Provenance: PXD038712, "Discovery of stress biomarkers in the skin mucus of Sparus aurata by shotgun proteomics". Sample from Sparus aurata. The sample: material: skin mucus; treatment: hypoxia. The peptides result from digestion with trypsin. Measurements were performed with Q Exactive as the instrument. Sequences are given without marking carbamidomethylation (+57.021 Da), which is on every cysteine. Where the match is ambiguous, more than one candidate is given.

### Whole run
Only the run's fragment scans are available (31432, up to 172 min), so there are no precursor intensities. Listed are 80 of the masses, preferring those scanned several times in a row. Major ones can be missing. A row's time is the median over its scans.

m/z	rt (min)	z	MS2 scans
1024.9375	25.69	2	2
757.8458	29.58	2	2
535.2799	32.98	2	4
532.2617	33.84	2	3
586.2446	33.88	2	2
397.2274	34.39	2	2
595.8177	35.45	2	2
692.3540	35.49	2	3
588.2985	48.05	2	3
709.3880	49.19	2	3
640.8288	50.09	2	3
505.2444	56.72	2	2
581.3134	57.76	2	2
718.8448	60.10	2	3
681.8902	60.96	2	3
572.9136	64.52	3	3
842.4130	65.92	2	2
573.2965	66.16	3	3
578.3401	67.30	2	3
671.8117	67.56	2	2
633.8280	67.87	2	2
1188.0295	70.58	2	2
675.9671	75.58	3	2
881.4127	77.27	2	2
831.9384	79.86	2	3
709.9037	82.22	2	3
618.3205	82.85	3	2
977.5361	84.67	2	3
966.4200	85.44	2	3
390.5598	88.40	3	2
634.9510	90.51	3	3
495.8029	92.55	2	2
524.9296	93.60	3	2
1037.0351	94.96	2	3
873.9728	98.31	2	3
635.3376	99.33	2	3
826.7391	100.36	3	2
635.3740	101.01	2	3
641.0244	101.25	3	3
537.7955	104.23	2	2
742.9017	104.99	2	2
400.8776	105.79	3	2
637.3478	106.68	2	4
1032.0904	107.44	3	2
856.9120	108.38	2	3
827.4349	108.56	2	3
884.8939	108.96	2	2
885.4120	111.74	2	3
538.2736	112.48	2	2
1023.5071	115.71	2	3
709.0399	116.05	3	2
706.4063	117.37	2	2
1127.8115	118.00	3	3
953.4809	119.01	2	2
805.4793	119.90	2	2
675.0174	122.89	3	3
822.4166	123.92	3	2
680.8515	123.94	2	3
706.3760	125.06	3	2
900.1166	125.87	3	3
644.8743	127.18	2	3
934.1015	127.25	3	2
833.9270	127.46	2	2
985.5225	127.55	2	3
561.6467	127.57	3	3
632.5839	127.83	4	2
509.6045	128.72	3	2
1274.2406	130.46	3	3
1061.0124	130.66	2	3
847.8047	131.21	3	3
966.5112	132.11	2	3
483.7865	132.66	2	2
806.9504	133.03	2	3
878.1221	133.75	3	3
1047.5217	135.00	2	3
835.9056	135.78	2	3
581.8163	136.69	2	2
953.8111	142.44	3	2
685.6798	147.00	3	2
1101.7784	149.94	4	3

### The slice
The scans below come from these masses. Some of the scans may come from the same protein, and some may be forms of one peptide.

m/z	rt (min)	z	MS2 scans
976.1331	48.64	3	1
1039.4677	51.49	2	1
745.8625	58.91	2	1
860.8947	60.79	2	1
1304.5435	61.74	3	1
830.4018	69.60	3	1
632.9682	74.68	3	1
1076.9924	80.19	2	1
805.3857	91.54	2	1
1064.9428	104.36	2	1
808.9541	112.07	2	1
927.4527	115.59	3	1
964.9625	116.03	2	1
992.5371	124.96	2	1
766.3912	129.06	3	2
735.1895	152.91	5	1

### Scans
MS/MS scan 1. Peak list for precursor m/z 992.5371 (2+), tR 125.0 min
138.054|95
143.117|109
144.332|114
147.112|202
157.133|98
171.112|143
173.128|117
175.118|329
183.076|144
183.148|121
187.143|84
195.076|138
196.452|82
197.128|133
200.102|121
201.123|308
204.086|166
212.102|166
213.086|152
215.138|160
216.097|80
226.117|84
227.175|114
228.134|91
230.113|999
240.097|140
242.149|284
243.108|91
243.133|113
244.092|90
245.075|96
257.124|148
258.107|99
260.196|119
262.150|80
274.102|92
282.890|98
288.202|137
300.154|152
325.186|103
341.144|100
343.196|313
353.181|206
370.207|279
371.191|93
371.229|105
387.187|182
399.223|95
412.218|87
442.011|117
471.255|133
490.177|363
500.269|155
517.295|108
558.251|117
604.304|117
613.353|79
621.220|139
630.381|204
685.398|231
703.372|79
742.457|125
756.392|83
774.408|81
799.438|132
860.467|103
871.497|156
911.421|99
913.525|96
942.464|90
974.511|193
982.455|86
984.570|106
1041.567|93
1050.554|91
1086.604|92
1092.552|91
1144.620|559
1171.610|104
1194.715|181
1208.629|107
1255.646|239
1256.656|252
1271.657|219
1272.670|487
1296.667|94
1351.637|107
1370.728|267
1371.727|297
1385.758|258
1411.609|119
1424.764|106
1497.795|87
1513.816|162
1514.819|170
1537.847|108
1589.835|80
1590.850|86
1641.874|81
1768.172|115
Explained peaks: y1 147.112; b2-H2O 212.102; b2-NH3 213.086; b2 230.113; y2 260.196; b3-H2O 325.186; b3 343.196; internal-ELQ-H2O 353.181; internal-QLQ 370.207; internal-ELQ 371.191; y3-H2O 371.229; b4 471.255; y4-NH3 500.269; y4 517.295; y5-NH3 613.353; y5 630.381; y7 860.467; y8 974.511; y10 1144.620; b11-NH3 1208.629; y11-NH3 1255.646; y11-NH3 13C 1256.656; y11 1272.670; y12 1385.758; y13 1513.816; y13 13C 1514.819; y14 1641.874
Matches: {"TQLQQLQGLNTELQELK": 0.99}

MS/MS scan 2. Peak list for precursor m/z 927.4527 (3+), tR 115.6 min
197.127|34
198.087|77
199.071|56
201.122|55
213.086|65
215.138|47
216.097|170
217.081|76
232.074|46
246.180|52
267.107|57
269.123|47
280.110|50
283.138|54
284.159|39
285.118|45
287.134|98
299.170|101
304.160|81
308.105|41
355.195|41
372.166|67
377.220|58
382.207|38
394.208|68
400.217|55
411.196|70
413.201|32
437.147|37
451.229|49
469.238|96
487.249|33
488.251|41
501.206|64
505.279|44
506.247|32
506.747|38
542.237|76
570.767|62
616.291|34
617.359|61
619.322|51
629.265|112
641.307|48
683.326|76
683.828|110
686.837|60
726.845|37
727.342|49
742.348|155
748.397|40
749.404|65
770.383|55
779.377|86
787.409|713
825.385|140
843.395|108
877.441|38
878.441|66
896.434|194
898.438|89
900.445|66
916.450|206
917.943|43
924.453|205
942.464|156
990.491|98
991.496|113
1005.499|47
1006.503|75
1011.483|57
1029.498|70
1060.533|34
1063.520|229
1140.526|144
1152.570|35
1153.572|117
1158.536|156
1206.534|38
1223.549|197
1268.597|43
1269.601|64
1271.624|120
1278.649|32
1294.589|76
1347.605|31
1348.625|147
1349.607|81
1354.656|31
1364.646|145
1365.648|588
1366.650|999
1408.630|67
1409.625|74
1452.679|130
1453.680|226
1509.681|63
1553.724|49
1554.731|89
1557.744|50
Explained peaks: nothing assigned
Matches: no reliable match
Part of the spectrum fits: LANTSPDFQEMSLLER, 2+, precursor 925.95. Ions: b3 299.170; y2 304.160; b4 400.217; b5 487.249; y5 617.359; y6 748.397; y7 877.441; y8 1005.499; y9 1152.570; y11 1364.646

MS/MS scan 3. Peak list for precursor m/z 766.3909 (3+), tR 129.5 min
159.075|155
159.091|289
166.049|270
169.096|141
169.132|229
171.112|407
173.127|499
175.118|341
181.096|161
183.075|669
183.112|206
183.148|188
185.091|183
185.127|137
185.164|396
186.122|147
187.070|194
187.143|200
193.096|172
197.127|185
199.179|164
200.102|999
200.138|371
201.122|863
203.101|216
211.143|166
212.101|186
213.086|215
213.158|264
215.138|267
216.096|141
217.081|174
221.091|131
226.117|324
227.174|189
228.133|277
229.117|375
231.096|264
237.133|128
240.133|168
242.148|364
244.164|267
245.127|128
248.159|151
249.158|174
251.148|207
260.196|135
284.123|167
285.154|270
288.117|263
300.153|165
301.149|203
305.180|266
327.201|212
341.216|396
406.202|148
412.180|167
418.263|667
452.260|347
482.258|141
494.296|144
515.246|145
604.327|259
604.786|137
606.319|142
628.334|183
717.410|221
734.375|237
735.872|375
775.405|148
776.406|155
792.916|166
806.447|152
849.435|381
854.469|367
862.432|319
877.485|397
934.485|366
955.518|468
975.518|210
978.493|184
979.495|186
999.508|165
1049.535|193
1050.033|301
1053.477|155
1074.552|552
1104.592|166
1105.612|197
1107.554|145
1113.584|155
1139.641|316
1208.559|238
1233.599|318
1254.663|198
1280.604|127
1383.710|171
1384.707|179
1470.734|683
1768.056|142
Explained peaks: b2-NH3 183.075; b2 200.102; y4-NH3²⁺ 201.122; y2 248.159; b3-NH3 284.123; internal-GIN 285.154; internal-TEG 288.117; internal-EGI 300.153; b3 301.149; y3 305.180; internal-INI 341.216; b4-H2O 412.180; y4 418.263; y6 604.327; y7 717.410; y14²⁺ 735.872; y16²⁺ 849.435; y8 854.469; y18²⁺ 934.485; y9 955.518; y20²⁺ 1049.535; y20²⁺ 13C 1050.033; y11 1139.641; y12 1254.663; y13 1383.710; y13 13C 1384.707; y14 1470.734
Matches: {"AQTEGINISEDALTHLADIGTK": 0.99}

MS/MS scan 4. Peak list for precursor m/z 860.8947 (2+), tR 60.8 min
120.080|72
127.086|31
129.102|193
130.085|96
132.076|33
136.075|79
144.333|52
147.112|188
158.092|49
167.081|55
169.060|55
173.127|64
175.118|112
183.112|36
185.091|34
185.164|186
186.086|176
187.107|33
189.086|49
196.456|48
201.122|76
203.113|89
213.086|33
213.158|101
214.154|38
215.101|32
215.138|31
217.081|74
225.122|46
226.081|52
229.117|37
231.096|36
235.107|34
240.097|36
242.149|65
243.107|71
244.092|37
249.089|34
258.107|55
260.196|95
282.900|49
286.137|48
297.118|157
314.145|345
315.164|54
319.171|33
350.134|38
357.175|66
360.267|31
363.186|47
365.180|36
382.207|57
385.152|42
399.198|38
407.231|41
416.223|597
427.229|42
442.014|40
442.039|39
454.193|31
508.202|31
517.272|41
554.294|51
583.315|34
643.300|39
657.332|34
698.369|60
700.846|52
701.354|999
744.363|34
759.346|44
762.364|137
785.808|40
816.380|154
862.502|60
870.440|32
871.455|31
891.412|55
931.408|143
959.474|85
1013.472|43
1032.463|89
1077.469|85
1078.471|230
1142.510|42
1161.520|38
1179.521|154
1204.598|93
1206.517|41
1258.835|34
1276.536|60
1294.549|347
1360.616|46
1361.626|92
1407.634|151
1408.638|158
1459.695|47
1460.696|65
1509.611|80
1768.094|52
Explained peaks: immonium F 120.080; a2 158.092; internal-PS-H2O 167.081; b2-NH3 169.060; y1 175.118; internal-PS 185.091; b2 186.086; internal-ST 189.086; internal-LD-CO 201.122; internal-DP 213.086; internal-QL-CO 214.154; internal-DT 217.081; internal-LD 229.117; internal-QL 242.149; internal-NQ 243.107; internal-PST 286.137; b3-NH3 297.118; b3 314.145; y3 319.171; internal-QLD 357.175; y4-NH3 399.198; y4 416.223; b4 427.229; y5 517.272; b6 643.300; y7 701.354; y14-H2O²⁺ 759.346; y8 816.380; y9 931.408; y10 1078.471; y11-H2O 1161.520; y11 1179.521; y12-H2O 1276.536; y12 1294.549; y13 1407.634; y13 13C 1408.638
Matches: {"ANQLDTFDDPSTPSGR": 0.99}

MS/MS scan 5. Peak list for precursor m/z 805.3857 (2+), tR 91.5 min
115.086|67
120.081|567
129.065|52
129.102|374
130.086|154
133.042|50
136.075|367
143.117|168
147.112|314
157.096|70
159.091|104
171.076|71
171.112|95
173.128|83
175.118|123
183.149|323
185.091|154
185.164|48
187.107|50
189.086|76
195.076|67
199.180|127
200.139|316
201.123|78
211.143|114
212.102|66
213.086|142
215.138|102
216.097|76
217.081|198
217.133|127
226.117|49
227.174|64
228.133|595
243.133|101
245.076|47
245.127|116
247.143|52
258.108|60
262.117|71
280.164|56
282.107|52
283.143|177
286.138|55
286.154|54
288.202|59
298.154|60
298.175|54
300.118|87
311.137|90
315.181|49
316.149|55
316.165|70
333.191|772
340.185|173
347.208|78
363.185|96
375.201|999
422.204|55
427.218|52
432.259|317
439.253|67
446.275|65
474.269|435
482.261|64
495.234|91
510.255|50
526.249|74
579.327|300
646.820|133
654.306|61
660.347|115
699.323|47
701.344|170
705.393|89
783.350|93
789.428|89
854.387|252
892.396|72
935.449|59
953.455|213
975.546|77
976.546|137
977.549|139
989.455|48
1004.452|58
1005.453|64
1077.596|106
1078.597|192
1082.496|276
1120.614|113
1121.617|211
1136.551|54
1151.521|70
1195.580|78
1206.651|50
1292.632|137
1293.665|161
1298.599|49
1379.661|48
Explained peaks: y1-H2O 129.102; y1-NH3 130.086; immonium Y 136.075; y1 147.112; b2-H2O 213.086; b3-H2O 300.118; y3 363.185; b5-H2O 510.255; y4 526.249; y11²⁺ 646.820; y5 654.306; y6 783.350; y7 854.387; y8-H2O 935.449; y8 953.455; y9 1082.496; y10 1195.580; y11 1292.632; y12 1379.661
Matches: {"ETSPIEVAEQYSEK": 0.99}

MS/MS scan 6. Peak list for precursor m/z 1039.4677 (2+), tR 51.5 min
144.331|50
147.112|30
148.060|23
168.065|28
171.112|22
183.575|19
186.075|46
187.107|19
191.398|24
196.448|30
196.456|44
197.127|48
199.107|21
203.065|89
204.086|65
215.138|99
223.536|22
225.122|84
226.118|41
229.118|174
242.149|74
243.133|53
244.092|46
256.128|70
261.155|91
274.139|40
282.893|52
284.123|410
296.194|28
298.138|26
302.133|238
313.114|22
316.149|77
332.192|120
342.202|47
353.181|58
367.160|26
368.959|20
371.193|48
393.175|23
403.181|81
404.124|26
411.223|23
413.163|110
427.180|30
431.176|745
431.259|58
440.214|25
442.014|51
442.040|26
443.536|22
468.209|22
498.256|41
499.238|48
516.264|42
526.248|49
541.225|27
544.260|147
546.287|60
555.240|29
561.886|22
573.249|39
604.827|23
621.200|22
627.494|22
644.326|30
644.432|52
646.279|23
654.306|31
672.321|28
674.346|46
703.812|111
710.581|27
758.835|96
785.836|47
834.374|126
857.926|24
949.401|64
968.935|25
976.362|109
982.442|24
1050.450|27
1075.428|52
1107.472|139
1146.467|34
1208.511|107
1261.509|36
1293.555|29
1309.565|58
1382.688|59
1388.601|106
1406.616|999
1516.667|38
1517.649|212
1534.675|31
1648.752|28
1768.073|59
Explained peaks: y1 147.112; internal-VA 171.112; internal-SV 187.107; internal-PT 199.107; b2 203.065; internal-EI-CO 215.138; internal-EI-H2O 225.122; internal-QP 226.118; internal-VE 229.118; internal-IQ 242.149; internal-EI 243.133; internal-QD 244.092; y2 261.155; a3 274.139; b3-H2O 284.123; internal-SVE-H2O 298.138; b3 302.133; internal-SVE 316.149; y3 332.192; internal-VEI 342.202; internal-EIQ-H2O 353.181; internal-EIQ 371.193; a4 403.181; internal-DCQ 404.124; b4-H2O 413.163; b4 431.176; y4 431.259; a5 516.264; b5-H2O 526.248; b5 544.260; y5 546.287; internal-PTTGTD 573.249; a6 644.326; y12-H2O²⁺ 646.279; b6-H2O 654.306; b6 672.321; y6 674.346; y13²⁺ 703.812; y14-H2O²⁺ 758.835; y7 834.374; y8 949.401; y9 1050.450; y10 1107.472; y11 1208.511; y12 1309.565; y13-H2O 1388.601; y13 1406.616; y14-H2O 1516.667; y14-NH3 1517.649; y14 1534.675
Matches: {"DSVEIQPTTGTDCQDVANK": 0.99}

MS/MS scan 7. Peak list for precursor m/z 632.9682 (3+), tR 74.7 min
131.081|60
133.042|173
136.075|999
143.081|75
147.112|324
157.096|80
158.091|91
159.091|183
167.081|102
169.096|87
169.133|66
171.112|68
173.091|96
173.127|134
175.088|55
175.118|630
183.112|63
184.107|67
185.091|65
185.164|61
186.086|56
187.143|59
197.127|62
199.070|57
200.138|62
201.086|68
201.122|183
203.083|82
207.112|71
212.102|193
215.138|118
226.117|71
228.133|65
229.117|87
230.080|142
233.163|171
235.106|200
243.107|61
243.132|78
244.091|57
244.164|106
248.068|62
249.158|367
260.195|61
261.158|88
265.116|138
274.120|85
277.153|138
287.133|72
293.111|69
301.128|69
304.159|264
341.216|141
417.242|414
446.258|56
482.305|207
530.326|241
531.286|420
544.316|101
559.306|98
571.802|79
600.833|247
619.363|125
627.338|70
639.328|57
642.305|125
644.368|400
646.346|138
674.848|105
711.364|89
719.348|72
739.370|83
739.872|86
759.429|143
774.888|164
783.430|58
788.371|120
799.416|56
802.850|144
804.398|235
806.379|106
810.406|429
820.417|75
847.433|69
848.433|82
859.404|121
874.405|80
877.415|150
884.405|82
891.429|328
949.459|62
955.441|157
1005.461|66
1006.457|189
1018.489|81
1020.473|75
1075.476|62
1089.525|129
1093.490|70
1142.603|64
Explained peaks: immonium C(cam) 133.042; immonium Y 136.075; y1-NH3 158.091; y1 175.118; a2 233.163; b2 261.158; y2-NH3 287.133; y2 304.159; internal-NLI 341.216; y3 417.242; y4 530.326; y5-NH3 627.338; y5 644.368; b6 719.348; b7-H2O 788.371; y6 804.398; b7 806.379; b8-H2O 859.404; y7-NH3 874.405; b8 877.415; y7 891.429; b9 1006.457; y8 1020.473; b10-H2O 1075.476; b10 1093.490
Matches: {"FLYHGTSAESCNLIER": 0.99}

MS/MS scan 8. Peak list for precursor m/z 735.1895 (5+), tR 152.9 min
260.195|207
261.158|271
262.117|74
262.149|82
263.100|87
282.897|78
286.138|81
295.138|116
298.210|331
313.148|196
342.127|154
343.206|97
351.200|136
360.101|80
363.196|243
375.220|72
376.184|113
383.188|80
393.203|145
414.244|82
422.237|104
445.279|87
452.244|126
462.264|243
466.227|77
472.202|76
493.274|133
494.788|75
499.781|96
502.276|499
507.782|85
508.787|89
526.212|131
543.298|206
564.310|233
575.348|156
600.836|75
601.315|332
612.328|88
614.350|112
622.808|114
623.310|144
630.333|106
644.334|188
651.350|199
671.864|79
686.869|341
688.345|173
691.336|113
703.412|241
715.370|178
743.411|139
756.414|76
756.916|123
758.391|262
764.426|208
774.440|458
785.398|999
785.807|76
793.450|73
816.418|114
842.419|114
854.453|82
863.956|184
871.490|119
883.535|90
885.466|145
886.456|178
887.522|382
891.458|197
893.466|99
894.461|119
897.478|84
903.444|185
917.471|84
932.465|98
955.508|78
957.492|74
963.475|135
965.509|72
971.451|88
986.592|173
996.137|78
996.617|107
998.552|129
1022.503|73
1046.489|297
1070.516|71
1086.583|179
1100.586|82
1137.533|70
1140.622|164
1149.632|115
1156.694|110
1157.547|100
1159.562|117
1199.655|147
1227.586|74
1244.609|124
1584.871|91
Explained peaks: y2 260.195; internal-LGD 286.138; internal-PTN-H2O 295.138; internal-PTN 313.148; internal-PED 342.127; y3 375.220; internal-PLGD 383.188; y7²⁺ 393.203; b8²⁺ 452.244; b9-H2O²⁺ 499.781; b9²⁺ 508.787; internal-PSPED 526.212; y5 601.315; y11²⁺ 622.808; y11²⁺ 13C 623.310; b12²⁺ 651.350; b13²⁺ 686.869; y6 688.345; b14²⁺ 743.411; y7 785.398; b8-H2O 885.466; y8 932.465; b9-H2O 998.552; b22-NH3²⁺ 1140.622; y11-NH3 1227.586; y11 1244.609; b15 1584.871
Matches: {"LMAHHLISILGDALVTKPLGDTMPTNFPSPEDLK": 0.90}

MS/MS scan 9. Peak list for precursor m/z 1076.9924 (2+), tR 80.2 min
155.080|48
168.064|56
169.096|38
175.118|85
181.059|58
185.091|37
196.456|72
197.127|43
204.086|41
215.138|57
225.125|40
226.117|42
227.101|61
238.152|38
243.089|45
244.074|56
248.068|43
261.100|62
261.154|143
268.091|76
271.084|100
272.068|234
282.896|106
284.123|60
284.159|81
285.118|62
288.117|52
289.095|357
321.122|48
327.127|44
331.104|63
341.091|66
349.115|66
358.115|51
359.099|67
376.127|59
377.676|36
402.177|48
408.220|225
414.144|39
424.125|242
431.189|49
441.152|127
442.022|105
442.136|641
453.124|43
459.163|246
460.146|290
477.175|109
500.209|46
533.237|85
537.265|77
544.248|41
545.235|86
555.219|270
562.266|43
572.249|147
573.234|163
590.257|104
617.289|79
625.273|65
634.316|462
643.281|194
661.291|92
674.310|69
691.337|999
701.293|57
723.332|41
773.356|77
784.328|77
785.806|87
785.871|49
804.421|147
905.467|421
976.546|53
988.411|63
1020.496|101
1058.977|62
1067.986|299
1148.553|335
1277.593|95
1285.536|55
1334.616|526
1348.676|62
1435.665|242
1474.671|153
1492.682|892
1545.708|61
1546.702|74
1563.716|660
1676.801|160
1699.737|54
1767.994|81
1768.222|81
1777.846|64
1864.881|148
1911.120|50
Explained peaks: internal-GP 155.080; internal-TL-H2O 197.127; internal-TL 215.138; internal-PE 227.101; internal-CS 248.068; a2 261.100; y2 261.154; b2-H2O 271.084; b2-NH3 272.068; internal-GPE 284.123; internal-TGE 288.117; b2 289.095; internal-CST-H2O 331.104; internal-CST 349.115; b3-H2O 358.115; b3-NH3 359.099; b3 376.127; y3 408.220; internal-GPEF 431.189; b4-H2O 459.163; b4-NH3 460.146; b4 477.175; y4 537.265; a5 562.266; b5-H2O 572.249; b5-NH3 573.234; b5 590.257; y5-NH3 617.289; y5 634.316; b6-H2O 643.281; b6 661.291; y6-NH3 674.310; y6 691.337; b7-NH3 701.293; y16-H2O²⁺ 773.356; y7 804.421; y8 905.467; y9 1020.496; prec-H2O²⁺ 1067.986; y11 1148.553; y12 1277.593; y13 1334.616; y14 1435.665; y15-H2O 1474.671; y15 1492.682; y16-H2O 1545.708; y16-NH3 1546.702; y16 1563.716; y17 1676.801; y18 1777.846; y19 1864.881
Matches: {"QCSTLAGTGEAGDTLGPEFNK": 0.99}

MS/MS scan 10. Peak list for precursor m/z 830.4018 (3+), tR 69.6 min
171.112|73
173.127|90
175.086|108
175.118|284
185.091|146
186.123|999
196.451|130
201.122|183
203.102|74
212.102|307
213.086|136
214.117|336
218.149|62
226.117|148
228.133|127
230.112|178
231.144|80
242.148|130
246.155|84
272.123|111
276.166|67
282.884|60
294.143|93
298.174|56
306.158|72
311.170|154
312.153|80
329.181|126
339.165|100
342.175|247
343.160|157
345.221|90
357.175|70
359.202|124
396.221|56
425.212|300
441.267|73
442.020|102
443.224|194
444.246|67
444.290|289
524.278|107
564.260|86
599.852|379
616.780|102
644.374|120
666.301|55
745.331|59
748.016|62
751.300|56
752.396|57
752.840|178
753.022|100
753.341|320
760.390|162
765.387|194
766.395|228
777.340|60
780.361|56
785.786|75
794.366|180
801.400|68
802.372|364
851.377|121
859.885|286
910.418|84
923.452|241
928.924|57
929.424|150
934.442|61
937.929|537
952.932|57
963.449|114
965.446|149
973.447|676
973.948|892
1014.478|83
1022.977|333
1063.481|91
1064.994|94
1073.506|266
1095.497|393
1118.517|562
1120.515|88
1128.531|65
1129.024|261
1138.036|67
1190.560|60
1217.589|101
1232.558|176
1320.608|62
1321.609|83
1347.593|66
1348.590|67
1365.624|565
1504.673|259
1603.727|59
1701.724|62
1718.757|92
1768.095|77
Explained peaks: nothing assigned
Matches: no peptide assigned

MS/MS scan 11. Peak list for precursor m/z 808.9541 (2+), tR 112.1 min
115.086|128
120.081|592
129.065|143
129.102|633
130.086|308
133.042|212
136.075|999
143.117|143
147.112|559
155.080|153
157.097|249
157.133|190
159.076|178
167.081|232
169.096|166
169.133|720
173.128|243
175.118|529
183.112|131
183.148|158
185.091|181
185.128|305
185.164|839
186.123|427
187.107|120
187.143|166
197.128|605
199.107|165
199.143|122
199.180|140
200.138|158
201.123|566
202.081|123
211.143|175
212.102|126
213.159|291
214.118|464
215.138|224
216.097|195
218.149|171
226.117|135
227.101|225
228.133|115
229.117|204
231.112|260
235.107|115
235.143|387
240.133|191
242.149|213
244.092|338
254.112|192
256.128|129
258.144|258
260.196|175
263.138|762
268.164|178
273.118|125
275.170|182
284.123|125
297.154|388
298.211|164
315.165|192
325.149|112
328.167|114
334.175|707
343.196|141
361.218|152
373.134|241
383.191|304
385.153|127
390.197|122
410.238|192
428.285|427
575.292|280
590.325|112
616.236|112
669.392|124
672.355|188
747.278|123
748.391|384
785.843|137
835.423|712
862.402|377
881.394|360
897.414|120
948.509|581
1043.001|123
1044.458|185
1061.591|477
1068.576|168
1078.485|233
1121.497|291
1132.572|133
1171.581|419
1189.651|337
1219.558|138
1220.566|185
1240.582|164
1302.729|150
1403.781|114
Explained peaks: y1 175.118; a2 186.123; b2 214.118; b3-H2O 297.154; b3 315.165; b4-H2O 410.238; y6 590.325; b6 669.392; y8 748.391; y9 835.423; y10 948.509; y11 1061.591; y12 1189.651; y13 1302.729; y14 1403.781
Matches: {"NVTLQLLSGTAGSSLR": 0.99}

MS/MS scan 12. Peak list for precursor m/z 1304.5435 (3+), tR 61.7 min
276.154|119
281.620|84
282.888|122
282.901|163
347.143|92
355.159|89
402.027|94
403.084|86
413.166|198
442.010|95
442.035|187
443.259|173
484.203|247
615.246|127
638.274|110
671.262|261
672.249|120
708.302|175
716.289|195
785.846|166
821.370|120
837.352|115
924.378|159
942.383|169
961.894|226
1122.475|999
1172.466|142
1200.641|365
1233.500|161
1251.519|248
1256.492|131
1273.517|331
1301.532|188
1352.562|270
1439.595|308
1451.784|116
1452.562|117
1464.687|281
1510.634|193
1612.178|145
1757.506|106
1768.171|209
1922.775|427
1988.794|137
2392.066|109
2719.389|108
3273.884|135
Explained peaks: y2 276.154; internal-EPQ 355.159; internal-PEGE 413.166; internal-EEPQ 484.203; internal-PMEQE 615.246; b7-H2O 671.262; b7-NH3 672.249; y6 708.302; internal-PMEQET 716.289; y7 837.352; y8 924.378; y18²⁺ 961.894; y10 1122.475; b11 1172.466; y11-H2O 1233.500; y11 1251.519; b12-NH3 1256.492; b12 1273.517; y12 1352.562; y13 1439.595; y14 1510.634; y18 1922.775; b18 1988.794
Matches: {"ASANSEEPQEETPMEQETPEGEASTEPTSEDTSEEK selected as M+1": 0.90}

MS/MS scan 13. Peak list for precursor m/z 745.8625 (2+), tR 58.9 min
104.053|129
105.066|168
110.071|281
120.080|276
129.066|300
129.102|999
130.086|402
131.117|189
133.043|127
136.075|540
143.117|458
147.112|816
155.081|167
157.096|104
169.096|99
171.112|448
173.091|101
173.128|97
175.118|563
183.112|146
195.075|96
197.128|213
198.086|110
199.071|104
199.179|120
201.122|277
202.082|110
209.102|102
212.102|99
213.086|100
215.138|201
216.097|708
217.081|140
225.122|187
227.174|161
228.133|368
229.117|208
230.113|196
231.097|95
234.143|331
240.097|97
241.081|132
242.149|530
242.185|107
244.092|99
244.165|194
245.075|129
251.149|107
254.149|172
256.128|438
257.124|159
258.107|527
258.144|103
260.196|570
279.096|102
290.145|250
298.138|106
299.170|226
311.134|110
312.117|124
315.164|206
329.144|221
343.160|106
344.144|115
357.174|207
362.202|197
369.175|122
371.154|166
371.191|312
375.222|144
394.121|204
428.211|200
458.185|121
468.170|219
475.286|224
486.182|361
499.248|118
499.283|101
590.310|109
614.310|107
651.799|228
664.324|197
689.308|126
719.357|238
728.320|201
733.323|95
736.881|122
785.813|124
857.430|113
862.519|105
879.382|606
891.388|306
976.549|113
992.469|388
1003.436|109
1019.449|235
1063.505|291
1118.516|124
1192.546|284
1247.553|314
Explained peaks: y1-H2O 129.102; y1-NH3 130.086; immonium C(cam) 133.043; a2 143.117; y1 147.112; b2 171.112; y2 234.143; b3 299.170; internal-QEA-H2O 311.134; internal-QEA 329.144; internal-VQE 357.174; y3 362.202; b4 428.211; y4 475.286; b5 499.248; y5 590.310; y11-H2O²⁺ 651.799; y6 719.357; y7 879.382; y8 992.469; y9 1063.505; y10 1192.546
Matches: {"AVQEALCEDLQSK": 0.99}

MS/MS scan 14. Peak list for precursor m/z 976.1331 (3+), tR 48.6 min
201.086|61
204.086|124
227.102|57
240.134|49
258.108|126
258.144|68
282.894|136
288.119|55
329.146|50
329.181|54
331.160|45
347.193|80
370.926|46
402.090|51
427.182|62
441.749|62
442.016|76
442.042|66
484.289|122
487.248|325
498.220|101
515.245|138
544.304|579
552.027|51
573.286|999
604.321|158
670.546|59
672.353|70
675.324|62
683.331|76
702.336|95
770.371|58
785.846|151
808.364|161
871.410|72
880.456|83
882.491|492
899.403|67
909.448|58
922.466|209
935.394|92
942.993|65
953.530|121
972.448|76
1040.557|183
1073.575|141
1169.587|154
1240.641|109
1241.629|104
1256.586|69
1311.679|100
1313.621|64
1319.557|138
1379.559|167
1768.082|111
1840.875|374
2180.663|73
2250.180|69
Explained peaks: internal-EA 201.086; internal-PE 227.102; b2-H2O 240.134; internal-EQ 258.108; b2 258.144; internal-AES 288.119; internal-QEA 329.146; y3-H2O 329.181; y3 347.193; internal-PEAE 427.182; y8²⁺ 441.749; a4 487.248; b4-NH3 498.220; b4 515.245; y5 573.286; y6 672.353; b6 683.331; b7 770.371; b15²⁺ 808.364; b8 871.410; y8 882.491; b18-NH3²⁺ 935.394; y9 953.530; b9 972.448; y10 1040.557; y11 1169.587; y12 1240.641; y13 1311.679
Matches: {"KEEQPASTTSNGQQEAAESAPLVPEAEK": 0.99}

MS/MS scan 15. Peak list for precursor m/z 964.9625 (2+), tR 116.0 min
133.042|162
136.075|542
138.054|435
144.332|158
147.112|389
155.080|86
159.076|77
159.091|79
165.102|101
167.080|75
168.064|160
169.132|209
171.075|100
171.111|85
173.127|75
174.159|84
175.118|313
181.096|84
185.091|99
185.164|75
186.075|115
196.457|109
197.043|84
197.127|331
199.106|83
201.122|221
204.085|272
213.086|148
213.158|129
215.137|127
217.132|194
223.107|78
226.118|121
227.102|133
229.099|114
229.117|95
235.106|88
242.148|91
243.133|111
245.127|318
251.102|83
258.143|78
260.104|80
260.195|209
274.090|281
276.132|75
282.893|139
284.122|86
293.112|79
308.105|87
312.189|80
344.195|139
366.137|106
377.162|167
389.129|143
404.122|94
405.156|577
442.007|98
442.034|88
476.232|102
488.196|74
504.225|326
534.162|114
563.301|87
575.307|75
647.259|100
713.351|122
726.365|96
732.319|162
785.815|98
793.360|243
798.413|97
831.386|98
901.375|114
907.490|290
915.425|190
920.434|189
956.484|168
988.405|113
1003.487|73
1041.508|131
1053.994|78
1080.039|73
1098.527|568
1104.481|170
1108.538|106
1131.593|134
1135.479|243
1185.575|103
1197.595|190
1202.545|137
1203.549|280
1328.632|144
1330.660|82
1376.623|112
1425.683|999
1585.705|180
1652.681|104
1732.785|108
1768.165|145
Explained peaks: immonium C(cam) 133.042; immonium Y 136.075; y1 147.112; a2 169.132; b2 197.127; y2 260.195; b3 344.195; internal-CPM 389.129; internal-PFC 405.156; a4 476.232; internal-CPMV 488.196; b4 504.225; y5 563.301; y13²⁺ 713.351; y6 726.365; b6 732.319; y14²⁺ 793.360; b7 831.386; y16²⁺ 915.425; y9 1041.508; y10 1098.527; b10 1104.481; y11 1197.595; b11 1203.549; y12 1328.632; y13 1425.683; y14 1585.705; y15 1732.785
Matches: {"VPFCPMVGSEVYSSEIK": 0.99}

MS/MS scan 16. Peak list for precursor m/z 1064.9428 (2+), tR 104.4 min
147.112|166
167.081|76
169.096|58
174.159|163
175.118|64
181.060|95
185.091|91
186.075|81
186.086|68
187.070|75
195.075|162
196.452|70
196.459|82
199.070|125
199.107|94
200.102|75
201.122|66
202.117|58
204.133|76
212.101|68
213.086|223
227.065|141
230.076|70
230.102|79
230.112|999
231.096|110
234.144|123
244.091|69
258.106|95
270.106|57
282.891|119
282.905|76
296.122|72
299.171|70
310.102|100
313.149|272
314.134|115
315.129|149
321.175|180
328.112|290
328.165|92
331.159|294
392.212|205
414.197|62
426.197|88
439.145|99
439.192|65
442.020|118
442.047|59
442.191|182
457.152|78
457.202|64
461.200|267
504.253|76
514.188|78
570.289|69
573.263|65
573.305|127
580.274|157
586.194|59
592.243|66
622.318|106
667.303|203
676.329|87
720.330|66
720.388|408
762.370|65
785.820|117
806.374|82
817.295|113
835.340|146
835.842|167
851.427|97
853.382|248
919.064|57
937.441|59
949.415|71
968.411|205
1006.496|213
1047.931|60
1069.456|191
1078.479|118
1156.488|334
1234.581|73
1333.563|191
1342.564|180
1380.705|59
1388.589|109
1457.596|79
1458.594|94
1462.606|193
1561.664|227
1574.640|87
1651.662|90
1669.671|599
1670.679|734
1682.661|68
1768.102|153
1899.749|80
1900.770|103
Explained peaks: y1 147.112; a2 202.117; b2-H2O 212.101; b2-NH3 213.086; b2 230.112; y2 234.144; b3-H2O 313.149; b3-NH3 314.134; y3 321.175; internal-PDD 328.112; b3 331.159; y4 392.212; b4-H2O 442.191; internal-EPDD 457.152; internal-PDDW 514.188; y6 580.274; y7 667.303; y15²⁺ 835.340; y15²⁺ 13C 835.842; y8 853.382; y9 968.411; y10 1069.456; y11 1156.488; y12 1342.564; y13 1457.596; y13 13C 1458.594; y15-H2O 1651.662; y15 1669.671; y15 13C 1670.679; y17 1899.749
Matches: {"TQTEPDDWSTDWSGMASSK": 0.99}

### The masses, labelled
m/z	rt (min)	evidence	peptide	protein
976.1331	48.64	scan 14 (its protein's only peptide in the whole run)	KEEQPASTTSNGQQEAAESAPLVPEAEK	ptprc (rests on one peptide)
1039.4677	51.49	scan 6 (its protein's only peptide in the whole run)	DSVEIQPTTGTDCQDVANK	FGG (rests on one peptide)
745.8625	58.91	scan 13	AVQEALCEDLQSK	Poly [ADP-ribose] polymerase (A0A671UH22)
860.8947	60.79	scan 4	ANQLDTFDDPSTPSGR	HOOK1
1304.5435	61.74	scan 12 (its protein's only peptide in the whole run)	ASANSEEPQEETPMEQETPEGEASTEPTSEDTSEEK selected as M+1	AQR (rests on one peptide)
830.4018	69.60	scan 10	unknown	-
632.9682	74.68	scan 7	FLYHGTSAESCNLIER	Poly [ADP-ribose] polymerase (A0A671UH22)
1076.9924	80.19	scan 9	QCSTLAGTGEAGDTLGPEFNK	NHLRC2
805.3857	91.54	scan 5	ETSPIEVAEQYSEK	OGT
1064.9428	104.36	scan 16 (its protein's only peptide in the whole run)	TQTEPDDWSTDWSGMASSK	SCYL1 (rests on one peptide)
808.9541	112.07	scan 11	NVTLQLLSGTAGSSLR	FKBP15
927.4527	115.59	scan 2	unknown	-
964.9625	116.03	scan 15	VPFCPMVGSEVYSSEIK	RUVBL1
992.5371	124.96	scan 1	TQLQQLQGLNTELQELK	RUFY1
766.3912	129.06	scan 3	AQTEGINISEDALTHLADIGTK	RUVBL1
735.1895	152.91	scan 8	LMAHHLISILGDALVTKPLGDTMPTNFPSPEDLK	PLCD1

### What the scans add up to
- Scans 3 and 15: 2 peptides of RuvB-like helicase (RUVBL1, A0A671W2D9). These scans cover residues 142-158 and 430-451 of its 507 residues.
- Scans 7 and 13: 2 peptides of Poly [ADP-ribose] polymerase (A0A671UH22). These scans cover residues 429-441 and 578-593 of its 697 residues.